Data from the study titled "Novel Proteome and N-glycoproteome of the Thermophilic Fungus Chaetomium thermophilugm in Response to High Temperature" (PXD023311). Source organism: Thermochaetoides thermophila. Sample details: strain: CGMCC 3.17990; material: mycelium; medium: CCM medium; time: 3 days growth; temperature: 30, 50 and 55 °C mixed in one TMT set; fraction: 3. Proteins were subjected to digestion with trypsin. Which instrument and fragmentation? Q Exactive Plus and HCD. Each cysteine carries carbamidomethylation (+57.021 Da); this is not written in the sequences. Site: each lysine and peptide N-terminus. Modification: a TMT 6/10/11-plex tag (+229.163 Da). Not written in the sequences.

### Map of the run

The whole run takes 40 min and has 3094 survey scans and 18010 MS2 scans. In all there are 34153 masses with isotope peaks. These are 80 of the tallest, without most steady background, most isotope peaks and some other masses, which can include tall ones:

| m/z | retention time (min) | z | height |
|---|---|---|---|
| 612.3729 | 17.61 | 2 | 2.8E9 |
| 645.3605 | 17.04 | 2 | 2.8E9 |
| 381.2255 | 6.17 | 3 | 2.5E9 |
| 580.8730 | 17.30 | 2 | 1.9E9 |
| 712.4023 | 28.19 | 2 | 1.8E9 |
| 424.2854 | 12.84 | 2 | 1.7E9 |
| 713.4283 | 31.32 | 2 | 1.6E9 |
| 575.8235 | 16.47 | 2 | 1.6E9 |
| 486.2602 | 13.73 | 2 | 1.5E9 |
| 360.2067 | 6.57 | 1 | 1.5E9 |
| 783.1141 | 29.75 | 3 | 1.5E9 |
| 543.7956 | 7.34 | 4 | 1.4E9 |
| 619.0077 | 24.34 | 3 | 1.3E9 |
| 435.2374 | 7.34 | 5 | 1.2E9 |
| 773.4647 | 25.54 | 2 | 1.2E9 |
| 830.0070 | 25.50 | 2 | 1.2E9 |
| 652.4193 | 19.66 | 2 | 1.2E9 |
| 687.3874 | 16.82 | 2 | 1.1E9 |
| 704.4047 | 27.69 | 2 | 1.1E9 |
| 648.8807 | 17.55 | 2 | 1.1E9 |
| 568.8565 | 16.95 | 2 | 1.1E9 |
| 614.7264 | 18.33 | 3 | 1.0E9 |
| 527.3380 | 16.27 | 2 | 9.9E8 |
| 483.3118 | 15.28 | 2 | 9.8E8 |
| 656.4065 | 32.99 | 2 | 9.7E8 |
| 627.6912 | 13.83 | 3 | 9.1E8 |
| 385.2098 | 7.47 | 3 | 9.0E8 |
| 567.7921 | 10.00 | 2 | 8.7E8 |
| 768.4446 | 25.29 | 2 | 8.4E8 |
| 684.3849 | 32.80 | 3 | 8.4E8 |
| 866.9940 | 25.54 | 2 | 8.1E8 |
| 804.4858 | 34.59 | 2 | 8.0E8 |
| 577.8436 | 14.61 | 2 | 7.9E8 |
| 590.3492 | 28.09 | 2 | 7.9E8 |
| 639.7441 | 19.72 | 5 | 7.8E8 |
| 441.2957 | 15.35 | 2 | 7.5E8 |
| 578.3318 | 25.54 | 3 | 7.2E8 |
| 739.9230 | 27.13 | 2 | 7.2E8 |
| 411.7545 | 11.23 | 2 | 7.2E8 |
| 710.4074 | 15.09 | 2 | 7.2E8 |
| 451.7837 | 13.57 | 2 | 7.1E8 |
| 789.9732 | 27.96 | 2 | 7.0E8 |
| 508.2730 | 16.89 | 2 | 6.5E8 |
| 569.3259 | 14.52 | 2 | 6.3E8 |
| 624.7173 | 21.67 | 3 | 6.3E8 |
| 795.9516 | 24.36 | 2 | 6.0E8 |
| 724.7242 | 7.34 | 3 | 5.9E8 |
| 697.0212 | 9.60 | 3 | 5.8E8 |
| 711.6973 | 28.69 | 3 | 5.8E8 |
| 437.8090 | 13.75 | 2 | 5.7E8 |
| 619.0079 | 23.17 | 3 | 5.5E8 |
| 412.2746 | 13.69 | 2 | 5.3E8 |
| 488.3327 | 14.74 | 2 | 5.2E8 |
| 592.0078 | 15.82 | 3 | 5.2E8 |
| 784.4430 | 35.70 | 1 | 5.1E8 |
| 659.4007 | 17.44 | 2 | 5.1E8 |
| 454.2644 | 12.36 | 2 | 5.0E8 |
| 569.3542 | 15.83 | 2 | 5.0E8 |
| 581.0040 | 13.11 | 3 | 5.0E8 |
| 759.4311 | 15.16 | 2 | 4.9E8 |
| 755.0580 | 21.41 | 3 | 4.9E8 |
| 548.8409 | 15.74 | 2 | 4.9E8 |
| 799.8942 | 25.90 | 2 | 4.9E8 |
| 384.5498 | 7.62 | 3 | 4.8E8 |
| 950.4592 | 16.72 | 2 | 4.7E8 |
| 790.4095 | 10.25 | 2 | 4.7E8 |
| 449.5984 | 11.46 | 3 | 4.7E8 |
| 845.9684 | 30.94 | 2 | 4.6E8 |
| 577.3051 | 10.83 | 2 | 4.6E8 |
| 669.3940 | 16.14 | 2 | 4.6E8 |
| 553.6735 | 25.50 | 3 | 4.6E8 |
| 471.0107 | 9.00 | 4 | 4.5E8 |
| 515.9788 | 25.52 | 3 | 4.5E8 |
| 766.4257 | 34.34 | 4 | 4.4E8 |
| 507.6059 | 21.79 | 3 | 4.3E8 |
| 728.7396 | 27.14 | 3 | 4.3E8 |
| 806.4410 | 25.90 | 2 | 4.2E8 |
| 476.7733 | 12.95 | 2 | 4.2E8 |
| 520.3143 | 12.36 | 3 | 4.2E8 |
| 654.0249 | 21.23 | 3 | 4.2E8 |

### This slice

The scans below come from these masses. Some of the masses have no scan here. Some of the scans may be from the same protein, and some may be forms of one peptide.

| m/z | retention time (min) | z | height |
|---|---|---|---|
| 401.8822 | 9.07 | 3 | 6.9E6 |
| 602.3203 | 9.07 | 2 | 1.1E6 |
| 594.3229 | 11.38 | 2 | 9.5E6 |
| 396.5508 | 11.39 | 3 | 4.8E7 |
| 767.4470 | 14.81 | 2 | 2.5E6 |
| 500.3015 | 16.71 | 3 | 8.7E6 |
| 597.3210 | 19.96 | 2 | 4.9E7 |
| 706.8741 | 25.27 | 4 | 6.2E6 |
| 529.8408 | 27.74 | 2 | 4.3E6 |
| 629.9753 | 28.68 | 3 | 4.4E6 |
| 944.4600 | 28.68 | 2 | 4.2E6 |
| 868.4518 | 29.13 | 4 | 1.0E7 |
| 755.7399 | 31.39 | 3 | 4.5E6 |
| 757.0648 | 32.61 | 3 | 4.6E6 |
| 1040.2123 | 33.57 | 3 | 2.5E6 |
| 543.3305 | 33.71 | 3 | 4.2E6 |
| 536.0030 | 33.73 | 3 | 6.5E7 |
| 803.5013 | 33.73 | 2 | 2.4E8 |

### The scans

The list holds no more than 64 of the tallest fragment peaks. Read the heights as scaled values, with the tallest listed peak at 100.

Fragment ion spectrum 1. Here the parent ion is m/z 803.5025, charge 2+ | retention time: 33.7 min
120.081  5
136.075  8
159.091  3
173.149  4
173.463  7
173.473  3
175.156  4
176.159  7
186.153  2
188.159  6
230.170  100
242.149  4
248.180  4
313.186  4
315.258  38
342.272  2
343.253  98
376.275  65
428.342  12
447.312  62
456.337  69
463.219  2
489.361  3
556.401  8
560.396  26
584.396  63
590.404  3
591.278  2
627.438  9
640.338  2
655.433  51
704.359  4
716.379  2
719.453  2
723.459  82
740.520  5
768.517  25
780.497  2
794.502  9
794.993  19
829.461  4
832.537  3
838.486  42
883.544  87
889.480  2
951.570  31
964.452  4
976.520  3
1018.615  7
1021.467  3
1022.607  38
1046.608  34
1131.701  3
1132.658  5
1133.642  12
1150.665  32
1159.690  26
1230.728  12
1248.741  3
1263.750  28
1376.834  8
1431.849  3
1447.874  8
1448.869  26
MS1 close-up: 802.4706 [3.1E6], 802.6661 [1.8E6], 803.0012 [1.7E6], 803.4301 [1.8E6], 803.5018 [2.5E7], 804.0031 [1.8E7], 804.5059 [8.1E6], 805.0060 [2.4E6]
Fragment matches: 136.08 Imm-Y, 230.17 intact tag, 242.15 internal-IQ, 313.19 internal-IQA, 315.26 a_1, 343.25 b_1, 376.28 y_1, 428.34 a_2, 447.31 y_2, 456.34 b_2, 463.22 internal-ALDY, 556.40 a_3, 560.40 y_3, 584.40 b_3, 627.44 a_4, 655.43 b_4, 723.46 y_4, 740.52 a_5, 768.52 b_5, 794.50 parent-H2O++, 794.99 parent-NH3++, 838.49 y_5, 883.54 b_6, 951.57 y_6, 1018.62 a_7, 1022.61 y_7, 1046.61 b_7, 1131.70 a_8, 1132.66 y_8-H2O, 1133.64 y_8-NH3, 1150.67 y_8, 1159.69 b_8, 1230.73 b_9, 1263.75 y_9
Possible peptides: {"LIQALDYIAK": "99%"}

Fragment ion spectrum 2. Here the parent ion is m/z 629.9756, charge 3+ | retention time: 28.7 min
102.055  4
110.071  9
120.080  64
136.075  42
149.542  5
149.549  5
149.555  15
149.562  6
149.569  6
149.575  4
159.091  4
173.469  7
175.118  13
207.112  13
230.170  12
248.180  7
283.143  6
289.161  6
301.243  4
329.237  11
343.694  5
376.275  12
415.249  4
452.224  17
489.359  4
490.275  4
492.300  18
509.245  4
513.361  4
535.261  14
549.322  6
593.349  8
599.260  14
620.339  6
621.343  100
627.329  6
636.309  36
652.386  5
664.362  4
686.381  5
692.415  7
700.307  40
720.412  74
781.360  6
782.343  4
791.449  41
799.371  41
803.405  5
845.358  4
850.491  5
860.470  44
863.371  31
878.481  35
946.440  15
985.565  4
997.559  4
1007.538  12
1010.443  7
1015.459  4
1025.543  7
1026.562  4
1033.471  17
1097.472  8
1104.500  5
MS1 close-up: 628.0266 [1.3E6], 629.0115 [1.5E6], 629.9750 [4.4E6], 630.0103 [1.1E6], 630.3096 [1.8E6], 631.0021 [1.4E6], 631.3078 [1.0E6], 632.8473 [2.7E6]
Fragment matches: 102.06 Imm-E, 120.08 Imm-F, 136.08 Imm-Y, 175.12 y_1, 230.17 intact tag, 289.16 y_2, 301.24 a_1, 329.24 b_1, 452.22 y_3, 492.30 b_2, 535.26 y_4-CH4SO, 593.35 a_3, 599.26 y_4, 621.34 b_3, 636.31 y_5-CH4SO, 692.42 a_4, 700.31 y_5, 720.41 b_4, 791.45 b_5, 799.37 y_6-CH4SO, 845.36 y_6-H2O, 850.49 a_6, 860.47 b_6-H2O, 863.37 y_6, 878.48 b_6, 946.44 y_7-CH4SO, 997.56 a_7, 1007.54 b_7-H2O, 1010.44 y_7, 1025.54 b_7, 1033.47 y_8-CH4SO, 1097.47 y_8
Possible peptides: {"VYEVASFYTM(+15.99)YNR": "99%"}

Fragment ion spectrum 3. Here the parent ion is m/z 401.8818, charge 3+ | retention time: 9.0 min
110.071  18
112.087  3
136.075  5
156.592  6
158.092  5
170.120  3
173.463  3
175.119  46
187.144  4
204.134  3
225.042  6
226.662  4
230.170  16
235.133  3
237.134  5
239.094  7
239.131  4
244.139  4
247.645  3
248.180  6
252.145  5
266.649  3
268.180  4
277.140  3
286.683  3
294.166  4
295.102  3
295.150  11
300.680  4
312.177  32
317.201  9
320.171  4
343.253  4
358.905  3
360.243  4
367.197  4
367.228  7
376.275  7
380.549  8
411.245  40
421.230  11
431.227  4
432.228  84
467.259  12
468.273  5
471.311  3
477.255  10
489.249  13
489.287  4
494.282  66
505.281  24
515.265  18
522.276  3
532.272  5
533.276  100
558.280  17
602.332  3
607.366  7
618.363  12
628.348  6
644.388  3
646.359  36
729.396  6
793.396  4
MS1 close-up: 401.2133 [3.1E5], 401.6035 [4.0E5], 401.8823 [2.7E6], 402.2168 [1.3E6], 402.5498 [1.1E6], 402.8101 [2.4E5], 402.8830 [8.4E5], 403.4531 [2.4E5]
Fragment matches: 110.07 Imm-H, 112.09 Imm-R-NH3, 156.59 y_2++, 158.09 y_1-NH3, 175.12 y_1, 230.17 intact tag, 237.13 internal-VH, 294.17 y_2-H2O, 295.15 y_2-NH3, 312.18 y_2, 317.20 b_1, 380.55 parent-CH4SO+++, 411.25 y_3, 432.23 b_2, 494.28 y_4-CH4SO, 505.28 a_3, 515.27 b_7++, 533.28 b_3, 558.28 y_4, 607.37 y_5-CH4SO, 618.36 a_4, 628.35 b_4-H2O, 646.36 b_4, 729.40 b_5-CH4SO, 793.40 b_5
Possible peptides: {"SDTLM(+15.99)VHR": "99%"}

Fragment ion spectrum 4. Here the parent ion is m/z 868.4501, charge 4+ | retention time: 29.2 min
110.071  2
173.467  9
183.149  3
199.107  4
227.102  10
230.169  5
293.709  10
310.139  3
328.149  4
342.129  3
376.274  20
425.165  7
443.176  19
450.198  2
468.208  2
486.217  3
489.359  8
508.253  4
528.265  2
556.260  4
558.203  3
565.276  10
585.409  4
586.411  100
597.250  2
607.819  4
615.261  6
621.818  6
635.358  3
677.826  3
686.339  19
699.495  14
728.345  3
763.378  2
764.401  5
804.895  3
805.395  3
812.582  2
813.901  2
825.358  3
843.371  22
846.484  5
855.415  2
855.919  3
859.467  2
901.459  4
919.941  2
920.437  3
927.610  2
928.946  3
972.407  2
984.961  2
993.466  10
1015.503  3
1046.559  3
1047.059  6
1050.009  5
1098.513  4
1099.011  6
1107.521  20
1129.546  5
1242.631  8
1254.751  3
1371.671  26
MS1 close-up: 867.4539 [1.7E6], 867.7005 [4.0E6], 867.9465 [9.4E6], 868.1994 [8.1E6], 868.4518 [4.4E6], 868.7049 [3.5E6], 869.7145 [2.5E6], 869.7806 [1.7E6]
Fragment matches: 110.07 Imm-H, 199.11 internal-EP-CO, 227.10 internal-EP, 230.17 intact tag, 293.71 y_3++, 310.14 internal-PET-H2O, 328.15 internal-PET, 342.13 internal-DPE, 376.27 y_1, 443.18 internal-DPET, 486.22 internal-PGTTE, 489.36 y_2, 508.25 b_6++, 556.26 internal-PETDL, 565.28 b_7++, 586.41 y_3, 615.26 internal-PGTTEE, 621.82 b_8++, 635.36 b_3, 677.83 b_9-NH3++, 686.34 b_9++, 699.50 y_4, 763.38 b_11++, 764.40 b_4, 804.90 b_12-H2O++, 805.40 b_12-H2O++ isotope, 812.58 y_5, 813.90 b_12++, 855.42 b_13-H2O++, 855.92 b_13-NH3++, 901.46 b_5, 919.94 b_14-H2O++, 920.44 b_14-NH3++, 927.61 y_6, 928.95 b_14++, 984.96 b_15-NH3++, 993.47 b_15++, 1015.50 b_6, 1050.01 b_16++, 1098.51 b_17-H2O++, 1099.01 b_17-NH3++, 1107.52 b_17++, 1129.55 b_7, 1242.63 b_8, 1254.75 y_9, 1371.67 b_9
Possible peptides: {"YLEEHNNIEPGTTEELDPETDLLPIK isolated at M+3": "99%"}

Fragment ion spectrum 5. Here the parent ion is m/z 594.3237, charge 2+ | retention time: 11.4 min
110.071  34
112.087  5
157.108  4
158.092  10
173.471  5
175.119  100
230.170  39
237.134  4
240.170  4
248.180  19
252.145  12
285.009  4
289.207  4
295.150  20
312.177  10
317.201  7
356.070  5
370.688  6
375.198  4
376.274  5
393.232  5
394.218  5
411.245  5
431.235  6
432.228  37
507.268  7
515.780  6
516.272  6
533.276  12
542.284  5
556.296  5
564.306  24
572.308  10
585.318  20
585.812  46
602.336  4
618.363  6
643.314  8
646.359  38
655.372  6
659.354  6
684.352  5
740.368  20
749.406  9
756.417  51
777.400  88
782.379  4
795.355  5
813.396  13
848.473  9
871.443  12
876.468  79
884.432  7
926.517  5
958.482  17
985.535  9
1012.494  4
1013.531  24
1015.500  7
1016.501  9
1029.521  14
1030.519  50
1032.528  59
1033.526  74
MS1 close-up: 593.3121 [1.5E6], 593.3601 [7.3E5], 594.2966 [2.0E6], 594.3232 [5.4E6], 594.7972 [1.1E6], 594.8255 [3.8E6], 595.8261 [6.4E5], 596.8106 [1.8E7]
Compared with scan 3, the neutral mass is about 15.99 Da lighter. Shared peaks include scan 3's b_1, b_2, b_3, b_4, y_1, y_2 and y_3. Moved by the same mass, divided by the ion's charge: that scan's b_5 to 777.40, b_7++ to 507.27, y_4 to 542.28.
Fragment matches: 110.07 Imm-H, 112.09 Imm-R-NH3, 157.11 y_1-H2O, 158.09 y_1-NH3, 175.12 y_1, 230.17 intact tag, 237.13 internal-VH, 289.21 a_1, 295.15 y_2-NH3, 312.18 y_2, 317.20 b_1, 393.23 y_3-H2O, 394.22 y_3-NH3, 411.25 y_3, 432.23 b_2, 507.27 b_7++, 533.28 b_3, 542.28 y_4, 585.32 parent-H2O++, 585.81 parent-NH3++, 618.36 a_4, 646.36 b_4, 655.37 y_5, 749.41 a_5, 756.42 y_6, 777.40 b_5, 848.47 a_6, 871.44 y_7, 876.47 b_6, 985.54 a_7, 1013.53 b_7
Possible peptides: {"SDTLMVHR": "99%"}

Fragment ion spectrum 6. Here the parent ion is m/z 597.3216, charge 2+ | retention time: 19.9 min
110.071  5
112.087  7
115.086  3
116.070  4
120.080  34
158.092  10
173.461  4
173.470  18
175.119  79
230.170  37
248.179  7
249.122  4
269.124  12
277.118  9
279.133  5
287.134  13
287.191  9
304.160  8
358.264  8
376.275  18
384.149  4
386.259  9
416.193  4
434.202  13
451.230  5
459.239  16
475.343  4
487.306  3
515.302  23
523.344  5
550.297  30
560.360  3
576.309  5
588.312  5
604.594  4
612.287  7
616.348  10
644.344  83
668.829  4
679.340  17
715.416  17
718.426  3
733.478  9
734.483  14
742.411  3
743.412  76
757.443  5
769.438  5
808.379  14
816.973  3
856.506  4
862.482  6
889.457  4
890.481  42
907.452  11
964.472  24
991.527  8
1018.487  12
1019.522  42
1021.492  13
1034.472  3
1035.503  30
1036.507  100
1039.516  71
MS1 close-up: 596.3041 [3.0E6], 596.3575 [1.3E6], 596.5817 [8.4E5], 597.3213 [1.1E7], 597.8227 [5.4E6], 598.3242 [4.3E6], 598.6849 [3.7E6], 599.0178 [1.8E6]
Fragment matches: 112.09 Imm-R-NH3, 120.08 Imm-F, 158.09 y_1-NH3, 175.12 y_1, 230.17 intact tag, 249.12 internal-FE-CO, 277.12 internal-FE, 287.13 y_2-NH3, 287.19 b_1, 304.16 y_2, 358.26 a_2, 386.26 b_2, 434.20 y_3-NH3, 451.23 y_3, 487.31 a_3, 515.30 b_3, 550.30 y_4, 588.31 parent-H2O++, 616.35 a_4, 644.34 b_4, 679.34 y_5, 715.42 a_5, 743.41 b_5, 808.38 y_6, 862.48 a_6, 890.48 b_6, 907.45 y_7, 991.53 a_7, 1019.52 b_7
Possible peptides: {"GVEEVFER": "99%"}

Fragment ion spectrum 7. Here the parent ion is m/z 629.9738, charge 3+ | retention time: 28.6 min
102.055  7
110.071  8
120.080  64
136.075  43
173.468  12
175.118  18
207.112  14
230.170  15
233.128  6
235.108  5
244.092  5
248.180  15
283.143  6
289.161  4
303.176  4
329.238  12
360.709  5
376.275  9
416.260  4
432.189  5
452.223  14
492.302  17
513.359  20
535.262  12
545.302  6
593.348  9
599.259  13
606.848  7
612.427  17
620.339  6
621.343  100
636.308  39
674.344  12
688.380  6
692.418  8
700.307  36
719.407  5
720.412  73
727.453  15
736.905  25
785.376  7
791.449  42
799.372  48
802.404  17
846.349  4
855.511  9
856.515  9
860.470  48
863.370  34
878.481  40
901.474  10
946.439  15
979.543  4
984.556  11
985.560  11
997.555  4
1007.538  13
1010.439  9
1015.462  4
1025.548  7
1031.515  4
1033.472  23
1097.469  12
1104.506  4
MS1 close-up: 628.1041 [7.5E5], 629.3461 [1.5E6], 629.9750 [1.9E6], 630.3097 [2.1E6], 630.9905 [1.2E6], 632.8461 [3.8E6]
Same precursor as scan 2 and at about the same time. The peaks in common include scan 2's y_1, y_2, y_3, y_4, y_5, y_6, y_7 and y_8.
Fragment matches: 102.06 Imm-E, 120.08 Imm-F, 136.08 Imm-Y, 175.12 y_1, 207.11 internal-SF-CO, 230.17 intact tag, 235.11 internal-SF, 289.16 y_2, 329.24 b_1, 432.19 y_6++, 452.22 y_3, 492.30 b_2, 535.26 y_4-CH4SO, 593.35 a_3, 599.26 y_4, 621.34 b_3, 636.31 y_5-CH4SO, 692.42 a_4, 700.31 y_5, 720.41 b_4, 791.45 b_5, 799.37 y_6-CH4SO, 846.35 y_6-NH3, 860.47 b_6-H2O, 863.37 y_6, 878.48 b_6, 946.44 y_7-CH4SO, 997.56 a_7, 1007.54 b_7-H2O, 1010.44 y_7, 1025.55 b_7, 1033.47 y_8-CH4SO, 1097.47 y_8, 1104.51 y_9-CH4SO
Possible peptides: {"VYEVASFYTM(+15.99)YNR": "99%"}

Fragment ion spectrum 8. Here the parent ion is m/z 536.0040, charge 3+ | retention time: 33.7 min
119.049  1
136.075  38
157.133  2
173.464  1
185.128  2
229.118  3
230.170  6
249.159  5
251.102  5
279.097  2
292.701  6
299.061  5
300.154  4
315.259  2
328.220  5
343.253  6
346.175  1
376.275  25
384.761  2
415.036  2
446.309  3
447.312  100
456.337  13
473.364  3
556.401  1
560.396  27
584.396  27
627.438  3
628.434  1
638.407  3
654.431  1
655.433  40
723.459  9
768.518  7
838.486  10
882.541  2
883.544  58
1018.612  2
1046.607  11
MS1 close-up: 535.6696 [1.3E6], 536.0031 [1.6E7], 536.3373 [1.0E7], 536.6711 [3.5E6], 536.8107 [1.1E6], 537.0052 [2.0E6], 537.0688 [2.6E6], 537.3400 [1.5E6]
Same neutral mass as scan 1, at another charge and at about the same time. Shared peaks include scan 1's b_5, b_6, b_7, y_1, y_2, y_3, y_4 and y_5.
Fragment matches: 136.08 Imm-Y, 157.13 internal-AL-CO, 185.13 internal-AL, 229.12 internal-LD, 230.17 intact tag, 251.10 internal-DY-CO, 279.10 internal-DY, 300.15 internal-ALD, 315.26 a_1, 343.25 b_1, 376.28 y_1, 447.31 y_2, 456.34 b_2, 556.40 a_3, 560.40 y_3, 584.40 b_3, 627.44 a_4, 638.41 b_4-NH3, 655.43 b_4, 723.46 y_4, 768.52 b_5, 838.49 y_5, 883.54 b_6, 1018.61 a_7, 1046.61 b_7
Possible peptides: {"LIQALDYIAK": "99%"}

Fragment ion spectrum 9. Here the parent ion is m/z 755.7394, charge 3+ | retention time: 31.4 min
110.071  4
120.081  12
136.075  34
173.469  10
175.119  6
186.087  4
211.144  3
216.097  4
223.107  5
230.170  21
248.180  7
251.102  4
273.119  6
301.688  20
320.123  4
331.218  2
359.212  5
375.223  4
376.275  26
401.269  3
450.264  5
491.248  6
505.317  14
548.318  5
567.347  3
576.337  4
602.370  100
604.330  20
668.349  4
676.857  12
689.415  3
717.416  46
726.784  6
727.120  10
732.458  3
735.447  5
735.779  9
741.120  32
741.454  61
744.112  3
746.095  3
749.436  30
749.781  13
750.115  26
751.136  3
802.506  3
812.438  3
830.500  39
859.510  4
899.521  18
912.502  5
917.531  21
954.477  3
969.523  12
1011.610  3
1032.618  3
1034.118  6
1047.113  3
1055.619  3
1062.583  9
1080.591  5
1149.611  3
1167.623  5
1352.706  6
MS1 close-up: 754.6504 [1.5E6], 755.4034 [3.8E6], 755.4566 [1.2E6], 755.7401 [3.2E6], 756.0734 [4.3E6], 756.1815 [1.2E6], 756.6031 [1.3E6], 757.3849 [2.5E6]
Fragment matches: 120.08 Imm-F, 136.08 Imm-Y, 186.09 internal-QG, 216.10 internal-SQ, 223.11 internal-SY-CO, 230.17 intact tag, 251.10 internal-SY, 273.12 internal-SQG, 301.69 y_3++, 331.22 b_1, 375.22 y_4++, 376.28 y_1, 491.25 b_2, 505.32 y_2, 576.34 a_3, 602.37 y_3, 604.33 b_3, 717.42 b_4, 749.44 y_4, 802.51 a_5, 830.50 b_5, 899.52 b_6-H2O, 912.50 y_5, 917.53 b_6, 969.52 y_6, 1062.58 b_7-H2O, 1080.59 b_7, 1149.61 b_8-H2O, 1167.62 b_8, 1352.71 b_10
Possible peptides: {"TCLLISYSQGYFPEK isolated at M+1": "99%"}

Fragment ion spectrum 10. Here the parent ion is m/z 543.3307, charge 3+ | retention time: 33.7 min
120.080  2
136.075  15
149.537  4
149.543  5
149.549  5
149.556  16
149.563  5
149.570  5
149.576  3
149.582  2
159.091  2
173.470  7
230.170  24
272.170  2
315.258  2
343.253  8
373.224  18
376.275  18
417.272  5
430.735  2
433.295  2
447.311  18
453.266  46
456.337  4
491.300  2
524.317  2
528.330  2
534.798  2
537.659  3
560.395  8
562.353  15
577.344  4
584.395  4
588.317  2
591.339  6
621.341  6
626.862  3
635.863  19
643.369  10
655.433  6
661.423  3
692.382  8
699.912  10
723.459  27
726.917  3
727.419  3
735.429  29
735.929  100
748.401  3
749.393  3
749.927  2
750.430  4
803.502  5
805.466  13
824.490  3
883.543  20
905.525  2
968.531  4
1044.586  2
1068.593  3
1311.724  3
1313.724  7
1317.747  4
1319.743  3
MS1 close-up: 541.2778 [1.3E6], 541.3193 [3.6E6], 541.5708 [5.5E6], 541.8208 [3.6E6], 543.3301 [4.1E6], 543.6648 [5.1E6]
Against scan 1, this peptide measures about 21.98 Da heavier. The peaks in common include scan 1's b_1, b_2, b_3, b_4, y_1, y_2, y_3 and y_4. Moved by the same mass: scan 1's b_6 to 905.53, b_7 to 1068.59, y_7 to 1044.59.
Fragment matches: 136.08 Imm-Y, 230.17 intact tag, 315.26 a_1, 343.25 b_1, 376.28 y_1, 430.74 y_5++, 447.31 y_2, 456.34 b_2, 537.66 parent-NH3+++, 560.40 y_3, 584.40 b_3, 643.37 y_9++, 655.43 b_4, 723.46 y_4, 905.53 b_6, 1044.59 y_7, 1068.59 b_7
Possible peptides: {"LIQALDYIAK with a sodium ion in place of a proton (+21.982 Da) (unlocalised)": "90%"}

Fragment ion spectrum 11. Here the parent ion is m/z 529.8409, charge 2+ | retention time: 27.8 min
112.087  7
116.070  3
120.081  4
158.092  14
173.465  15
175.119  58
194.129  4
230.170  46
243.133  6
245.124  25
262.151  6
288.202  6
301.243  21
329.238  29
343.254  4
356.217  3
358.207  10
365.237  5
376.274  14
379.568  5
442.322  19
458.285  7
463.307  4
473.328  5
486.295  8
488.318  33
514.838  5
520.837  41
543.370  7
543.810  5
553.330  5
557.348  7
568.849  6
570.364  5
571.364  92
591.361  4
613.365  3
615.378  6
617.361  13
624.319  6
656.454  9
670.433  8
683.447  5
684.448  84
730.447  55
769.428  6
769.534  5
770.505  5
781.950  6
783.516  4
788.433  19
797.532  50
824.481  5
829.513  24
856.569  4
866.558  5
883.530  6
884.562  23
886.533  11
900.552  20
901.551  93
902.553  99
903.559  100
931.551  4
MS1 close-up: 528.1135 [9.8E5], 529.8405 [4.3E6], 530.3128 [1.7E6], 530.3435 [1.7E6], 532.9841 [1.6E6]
Fragment matches: 112.09 Imm-R-NH3, 158.09 y_1-NH3, 175.12 y_1, 230.17 intact tag, 243.13 internal-LE, 245.12 y_2-NH3, 262.15 y_2, 301.24 a_1, 329.24 b_1, 356.22 internal-LEI, 358.21 y_3-NH3, 442.32 b_2, 488.32 y_4, 520.84 parent-H2O++, 543.37 a_3, 571.36 b_3, 617.36 y_5, 656.45 a_4, 684.45 b_4, 730.45 y_6, 769.53 a_5, 797.53 b_5, 856.57 a_6, 866.56 b_6-H2O, 884.56 b_6
Possible peptides: {"VLEILSR": "99%"}

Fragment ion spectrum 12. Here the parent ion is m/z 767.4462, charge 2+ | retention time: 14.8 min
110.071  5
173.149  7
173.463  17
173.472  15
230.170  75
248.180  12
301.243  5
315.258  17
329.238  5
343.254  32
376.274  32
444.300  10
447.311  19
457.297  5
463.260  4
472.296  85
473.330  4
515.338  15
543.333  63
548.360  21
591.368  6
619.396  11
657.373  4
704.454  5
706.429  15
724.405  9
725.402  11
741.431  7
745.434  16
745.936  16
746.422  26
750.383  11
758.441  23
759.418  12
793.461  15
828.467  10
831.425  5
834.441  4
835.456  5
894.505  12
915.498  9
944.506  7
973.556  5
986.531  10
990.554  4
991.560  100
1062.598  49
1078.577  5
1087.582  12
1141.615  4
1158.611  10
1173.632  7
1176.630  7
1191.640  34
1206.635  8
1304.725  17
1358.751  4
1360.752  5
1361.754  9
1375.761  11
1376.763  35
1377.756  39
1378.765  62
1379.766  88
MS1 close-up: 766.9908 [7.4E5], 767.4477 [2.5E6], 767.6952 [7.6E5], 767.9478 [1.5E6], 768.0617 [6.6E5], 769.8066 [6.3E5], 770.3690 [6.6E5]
Fragment matches: 230.17 intact tag, 315.26 a_1, 343.25 b_1, 376.27 y_1, 444.30 a_2, 447.31 y_2, 472.30 b_2, 515.34 a_3, 543.33 b_3, 548.36 y_3, 619.40 y_4, 706.43 y_5, 741.43 b_5, 758.44 parent-H2O++, 793.46 y_6, 828.47 b_6, 894.51 y_7, 915.50 b_7, 973.56 y_8-H2O, 986.53 b_8, 991.56 y_8, 1062.60 y_9, 1087.58 b_9, 1158.61 b_10, 1173.63 y_10-H2O, 1191.64 y_10
Possible peptides: {"LEAPTSSATAK": "99%"}

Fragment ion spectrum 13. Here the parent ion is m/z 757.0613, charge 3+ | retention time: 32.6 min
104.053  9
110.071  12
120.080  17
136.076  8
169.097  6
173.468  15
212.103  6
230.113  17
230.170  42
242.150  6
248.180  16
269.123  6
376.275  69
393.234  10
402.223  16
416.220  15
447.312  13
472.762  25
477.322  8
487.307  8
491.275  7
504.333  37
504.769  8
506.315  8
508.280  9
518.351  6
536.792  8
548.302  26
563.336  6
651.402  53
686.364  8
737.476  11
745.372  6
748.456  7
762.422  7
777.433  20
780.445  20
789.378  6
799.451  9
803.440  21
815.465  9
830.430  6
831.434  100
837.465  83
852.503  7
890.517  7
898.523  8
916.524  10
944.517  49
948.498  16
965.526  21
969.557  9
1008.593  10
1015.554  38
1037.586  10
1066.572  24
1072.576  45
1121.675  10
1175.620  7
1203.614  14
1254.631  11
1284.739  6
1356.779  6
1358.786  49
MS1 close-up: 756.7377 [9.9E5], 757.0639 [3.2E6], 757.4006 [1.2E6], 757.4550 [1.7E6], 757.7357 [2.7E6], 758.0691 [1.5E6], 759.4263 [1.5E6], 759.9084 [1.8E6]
Fragment matches: 104.05 Imm-M, 120.08 Imm-F, 212.10 internal-TQ-H2O, 230.11 internal-TQ, 230.17 intact tag, 242.15 internal-LAG, 269.12 internal-NGP, 376.28 y_1, 487.31 y_2-NH3, 504.33 y_2, 548.30 b_3, 651.40 y_3, 780.45 y_4, 803.44 a_5, 831.43 b_5, 837.47 y_5, 916.52 a_6, 944.52 b_6, 948.50 y_6-NH3, 965.53 y_6, 1015.55 b_7, 1066.57 y_7, 1072.58 b_8, 1175.62 a_9, 1203.61 b_9, 1254.63 y_9
Possible peptides: {"FNGPWLAGMTQGEFQK": "99%"}
Likely also present: YLGVDLFTK (2+), giving 477.32 y_2, 506.32 b_2, 563.34 b_3, 737.48 y_4, 777.43 b_5, 852.50 y_5, 890.52 b_6, 1008.59 y_7, 1037.59 b_7, 1121.68 y_8

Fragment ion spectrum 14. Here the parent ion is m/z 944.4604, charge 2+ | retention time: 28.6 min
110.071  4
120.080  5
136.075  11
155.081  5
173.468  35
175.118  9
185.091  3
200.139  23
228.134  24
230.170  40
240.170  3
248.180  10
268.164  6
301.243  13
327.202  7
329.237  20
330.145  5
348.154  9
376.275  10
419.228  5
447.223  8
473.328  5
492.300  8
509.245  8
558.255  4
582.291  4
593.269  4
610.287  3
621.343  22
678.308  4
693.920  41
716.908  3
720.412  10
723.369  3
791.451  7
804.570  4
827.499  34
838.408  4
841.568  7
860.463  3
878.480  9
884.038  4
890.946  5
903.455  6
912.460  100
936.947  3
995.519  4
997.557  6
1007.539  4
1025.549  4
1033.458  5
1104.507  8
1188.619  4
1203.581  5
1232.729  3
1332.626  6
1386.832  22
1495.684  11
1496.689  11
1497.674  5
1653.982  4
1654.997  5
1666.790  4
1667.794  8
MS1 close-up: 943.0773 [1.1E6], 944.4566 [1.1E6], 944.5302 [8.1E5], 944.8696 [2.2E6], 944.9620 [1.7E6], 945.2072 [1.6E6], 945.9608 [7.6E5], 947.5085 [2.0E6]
The same neutral mass as scan 2, in a different charge state and at about the same time. The peaks in common include that scan's b_1, b_2, b_3, b_4, b_5, b_6, b_7 and y_1.
Fragment matches: 120.08 Imm-F, 136.08 Imm-Y, 175.12 y_1, 230.17 intact tag, 301.24 a_1, 329.24 b_1, 492.30 b_2, 621.34 b_3, 720.41 b_4, 791.45 b_5, 860.46 b_6-H2O, 878.48 b_6, 912.46 parent-CH4SO++, 997.56 a_7, 1007.54 b_7-H2O, 1025.55 b_7, 1104.51 y_9-CH4SO, 1188.62 b_8, 1203.58 y_10-CH4SO, 1332.63 y_11-CH4SO, 1495.68 y_12-CH4SO, 1496.69 y_12-CH4SO isotope
Possible peptides: {"VYEVASFYTM(+15.99)YNR": "99%"}

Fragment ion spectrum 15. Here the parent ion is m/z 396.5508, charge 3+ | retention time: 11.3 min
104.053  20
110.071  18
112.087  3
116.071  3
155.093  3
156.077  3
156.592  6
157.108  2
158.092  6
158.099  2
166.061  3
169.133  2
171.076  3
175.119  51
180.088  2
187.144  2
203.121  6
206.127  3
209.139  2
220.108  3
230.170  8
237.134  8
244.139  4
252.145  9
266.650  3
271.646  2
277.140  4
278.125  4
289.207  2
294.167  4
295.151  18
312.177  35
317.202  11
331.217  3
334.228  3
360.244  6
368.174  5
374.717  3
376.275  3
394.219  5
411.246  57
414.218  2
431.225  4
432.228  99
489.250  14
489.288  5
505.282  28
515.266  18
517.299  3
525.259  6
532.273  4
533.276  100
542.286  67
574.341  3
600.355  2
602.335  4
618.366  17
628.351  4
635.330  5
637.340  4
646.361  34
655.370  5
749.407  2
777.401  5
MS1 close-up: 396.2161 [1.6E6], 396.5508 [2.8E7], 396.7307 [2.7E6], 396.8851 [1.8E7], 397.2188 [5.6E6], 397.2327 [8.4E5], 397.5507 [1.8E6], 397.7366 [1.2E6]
The same neutral mass as scan 5, at another charge and at about the same time. The peaks in common include scan 5's b_3, b_4, b_5, y_1, y_2, y_3, y_4 and y_5.
Fragment matches: 104.05 Imm-M, 110.07 Imm-H, 112.09 Imm-R-NH3, 156.59 y_2++, 157.11 y_1-H2O, 158.09 y_1-NH3, 175.12 y_1, 206.13 y_3++, 209.14 internal-VH-CO, 230.17 intact tag, 237.13 internal-VH, 271.65 y_4++, 289.21 a_1, 294.17 y_2-H2O, 295.15 y_2-NH3, 312.18 y_2, 317.20 b_1, 368.17 internal-MVH, 394.22 y_3-NH3, 411.25 y_3, 414.22 b_2-H2O, 432.23 b_2, 505.28 a_3, 515.27 b_3-H2O, 525.26 y_4-NH3, 533.28 b_3, 542.29 y_4, 618.37 a_4, 628.35 b_4-H2O, 646.36 b_4, 655.37 y_5, 749.41 a_5, 777.40 b_5
Possible peptides: {"SDTLMVHR": "99%"}

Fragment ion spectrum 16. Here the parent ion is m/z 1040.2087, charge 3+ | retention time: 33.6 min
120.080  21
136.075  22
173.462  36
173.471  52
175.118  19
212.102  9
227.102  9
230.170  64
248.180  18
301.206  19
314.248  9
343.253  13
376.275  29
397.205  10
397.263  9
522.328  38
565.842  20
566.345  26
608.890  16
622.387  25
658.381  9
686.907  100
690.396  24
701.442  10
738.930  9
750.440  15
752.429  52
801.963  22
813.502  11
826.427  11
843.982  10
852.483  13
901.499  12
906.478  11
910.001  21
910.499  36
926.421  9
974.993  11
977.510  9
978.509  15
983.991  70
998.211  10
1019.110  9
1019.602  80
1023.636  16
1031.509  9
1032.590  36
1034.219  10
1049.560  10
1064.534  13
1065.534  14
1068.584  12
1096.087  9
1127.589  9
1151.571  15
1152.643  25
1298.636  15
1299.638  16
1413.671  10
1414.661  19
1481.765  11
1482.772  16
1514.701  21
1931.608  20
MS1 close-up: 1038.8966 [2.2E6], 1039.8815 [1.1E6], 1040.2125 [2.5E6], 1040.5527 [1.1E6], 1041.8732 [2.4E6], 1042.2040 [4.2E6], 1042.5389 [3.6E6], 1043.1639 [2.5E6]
Fragment matches: 120.08 Imm-F, 175.12 y_1, 230.17 intact tag, 522.33 b_5++, 565.84 b_6++, 566.35 b_6++ isotope, 622.39 b_7++, 686.91 b_8++, 690.40 y_6, 752.43 b_9++, 801.96 b_10++, 843.98 b_11-NH3++, 852.48 b_11++, 901.50 b_12-NH3++, 906.48 y_8, 910.00 b_12++, 910.50 b_12++ isotope, 977.51 y_9, 978.51 y_9 isotope, 1064.53 y_10, 1065.53 y_10 isotope, 1151.57 y_11, 1298.64 y_12, 1299.64 y_12 isotope, 1413.67 y_13, 1514.70 y_14
Possible peptides: {"VKEIDSIEMVTDFSSATDLGMTLR isolated at M+2": "99%"}

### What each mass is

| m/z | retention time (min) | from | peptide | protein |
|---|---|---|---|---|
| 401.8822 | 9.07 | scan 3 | SDTLM(+15.99)VHR | Uncharacterized protein (G0SDM6) |
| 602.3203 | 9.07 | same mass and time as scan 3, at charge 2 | SDTLM(+15.99)VHR | Uncharacterized protein (G0SDM6) |
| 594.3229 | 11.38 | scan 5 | SDTLMVHR | Uncharacterized protein (G0SDM6) |
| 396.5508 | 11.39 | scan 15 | SDTLMVHR | Uncharacterized protein (G0SDM6) |
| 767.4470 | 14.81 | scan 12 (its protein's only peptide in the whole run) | LEAPTSSATAK | Uncharacterized protein (G0SHC4) (rests on one peptide) |
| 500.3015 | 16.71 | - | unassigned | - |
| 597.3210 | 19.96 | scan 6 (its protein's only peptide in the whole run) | GVEEVFER | Uncharacterized protein (G0RYE8) (rests on one peptide) |
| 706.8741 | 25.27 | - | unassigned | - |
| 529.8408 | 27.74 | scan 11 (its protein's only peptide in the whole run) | VLEILSR | Histone demethylase (H3-trimethyl-K4 specific)-like protein (G0S765) (rests on one peptide) |
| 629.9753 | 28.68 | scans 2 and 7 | VYEVASFYTM(+15.99)YNR | Uncharacterized protein (G0SDM6) |
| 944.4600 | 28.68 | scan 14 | VYEVASFYTM(+15.99)YNR | Uncharacterized protein (G0SDM6) |
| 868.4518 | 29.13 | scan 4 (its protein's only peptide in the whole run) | YLEEHNNIEPGTTEELDPETDLLPIK isolated at M+3 | Pre-mRNA-processing factor 19 (G0SFY0) (rests on one peptide) |
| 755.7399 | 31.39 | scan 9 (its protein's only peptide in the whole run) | TCLLISYSQGYFPEK isolated at M+1 | Uncharacterized protein (G0RYE8) (rests on one peptide) |
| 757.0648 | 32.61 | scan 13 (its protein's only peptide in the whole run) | FNGPWLAGMTQGEFQK | Uncharacterized protein (G0S898) (rests on one peptide) |
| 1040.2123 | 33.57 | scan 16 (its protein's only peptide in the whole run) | VKEIDSIEMVTDFSSATDLGMTLR isolated at M+2 | Uncharacterized protein (G0S898) (rests on one peptide) |
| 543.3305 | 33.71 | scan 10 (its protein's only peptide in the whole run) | LIQALDYIAK, carrying a sodium ion in place of a proton (+21.982 Da) at an undetermined site | Glucosamine 6-phosphate N-acetyltransferase (G0S0W3) (rests on one peptide) |
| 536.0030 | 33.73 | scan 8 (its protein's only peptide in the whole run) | LIQALDYIAK | Glucosamine 6-phosphate N-acetyltransferase (G0S0W3) (rests on one peptide) |
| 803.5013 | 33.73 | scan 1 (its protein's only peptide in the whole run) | LIQALDYIAK | Glucosamine 6-phosphate N-acetyltransferase (G0S0W3) (rests on one peptide) |

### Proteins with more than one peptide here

- Scans 2, 3, 5, 7, 14 and 15: 2 peptides of Uncharacterized protein (CTHT_0052320, G0SDM6, Chaetomium thermophilum). These scans cover residues 98-105 and 175-187 of its 318 residues.
- Scans 6 and 9: 2 peptides of Uncharacterized protein (CTHT_0006440, G0RYE8, Chaetomium thermophilum). These scans cover residues 85-99 and 233-240 of its 291 residues.
- Scans 13 and 16: 2 peptides of Uncharacterized protein (CTHT_0038060, G0S898, Chaetomium thermophilum). These scans cover residues 84-107 and 161-176 of its 460 residues.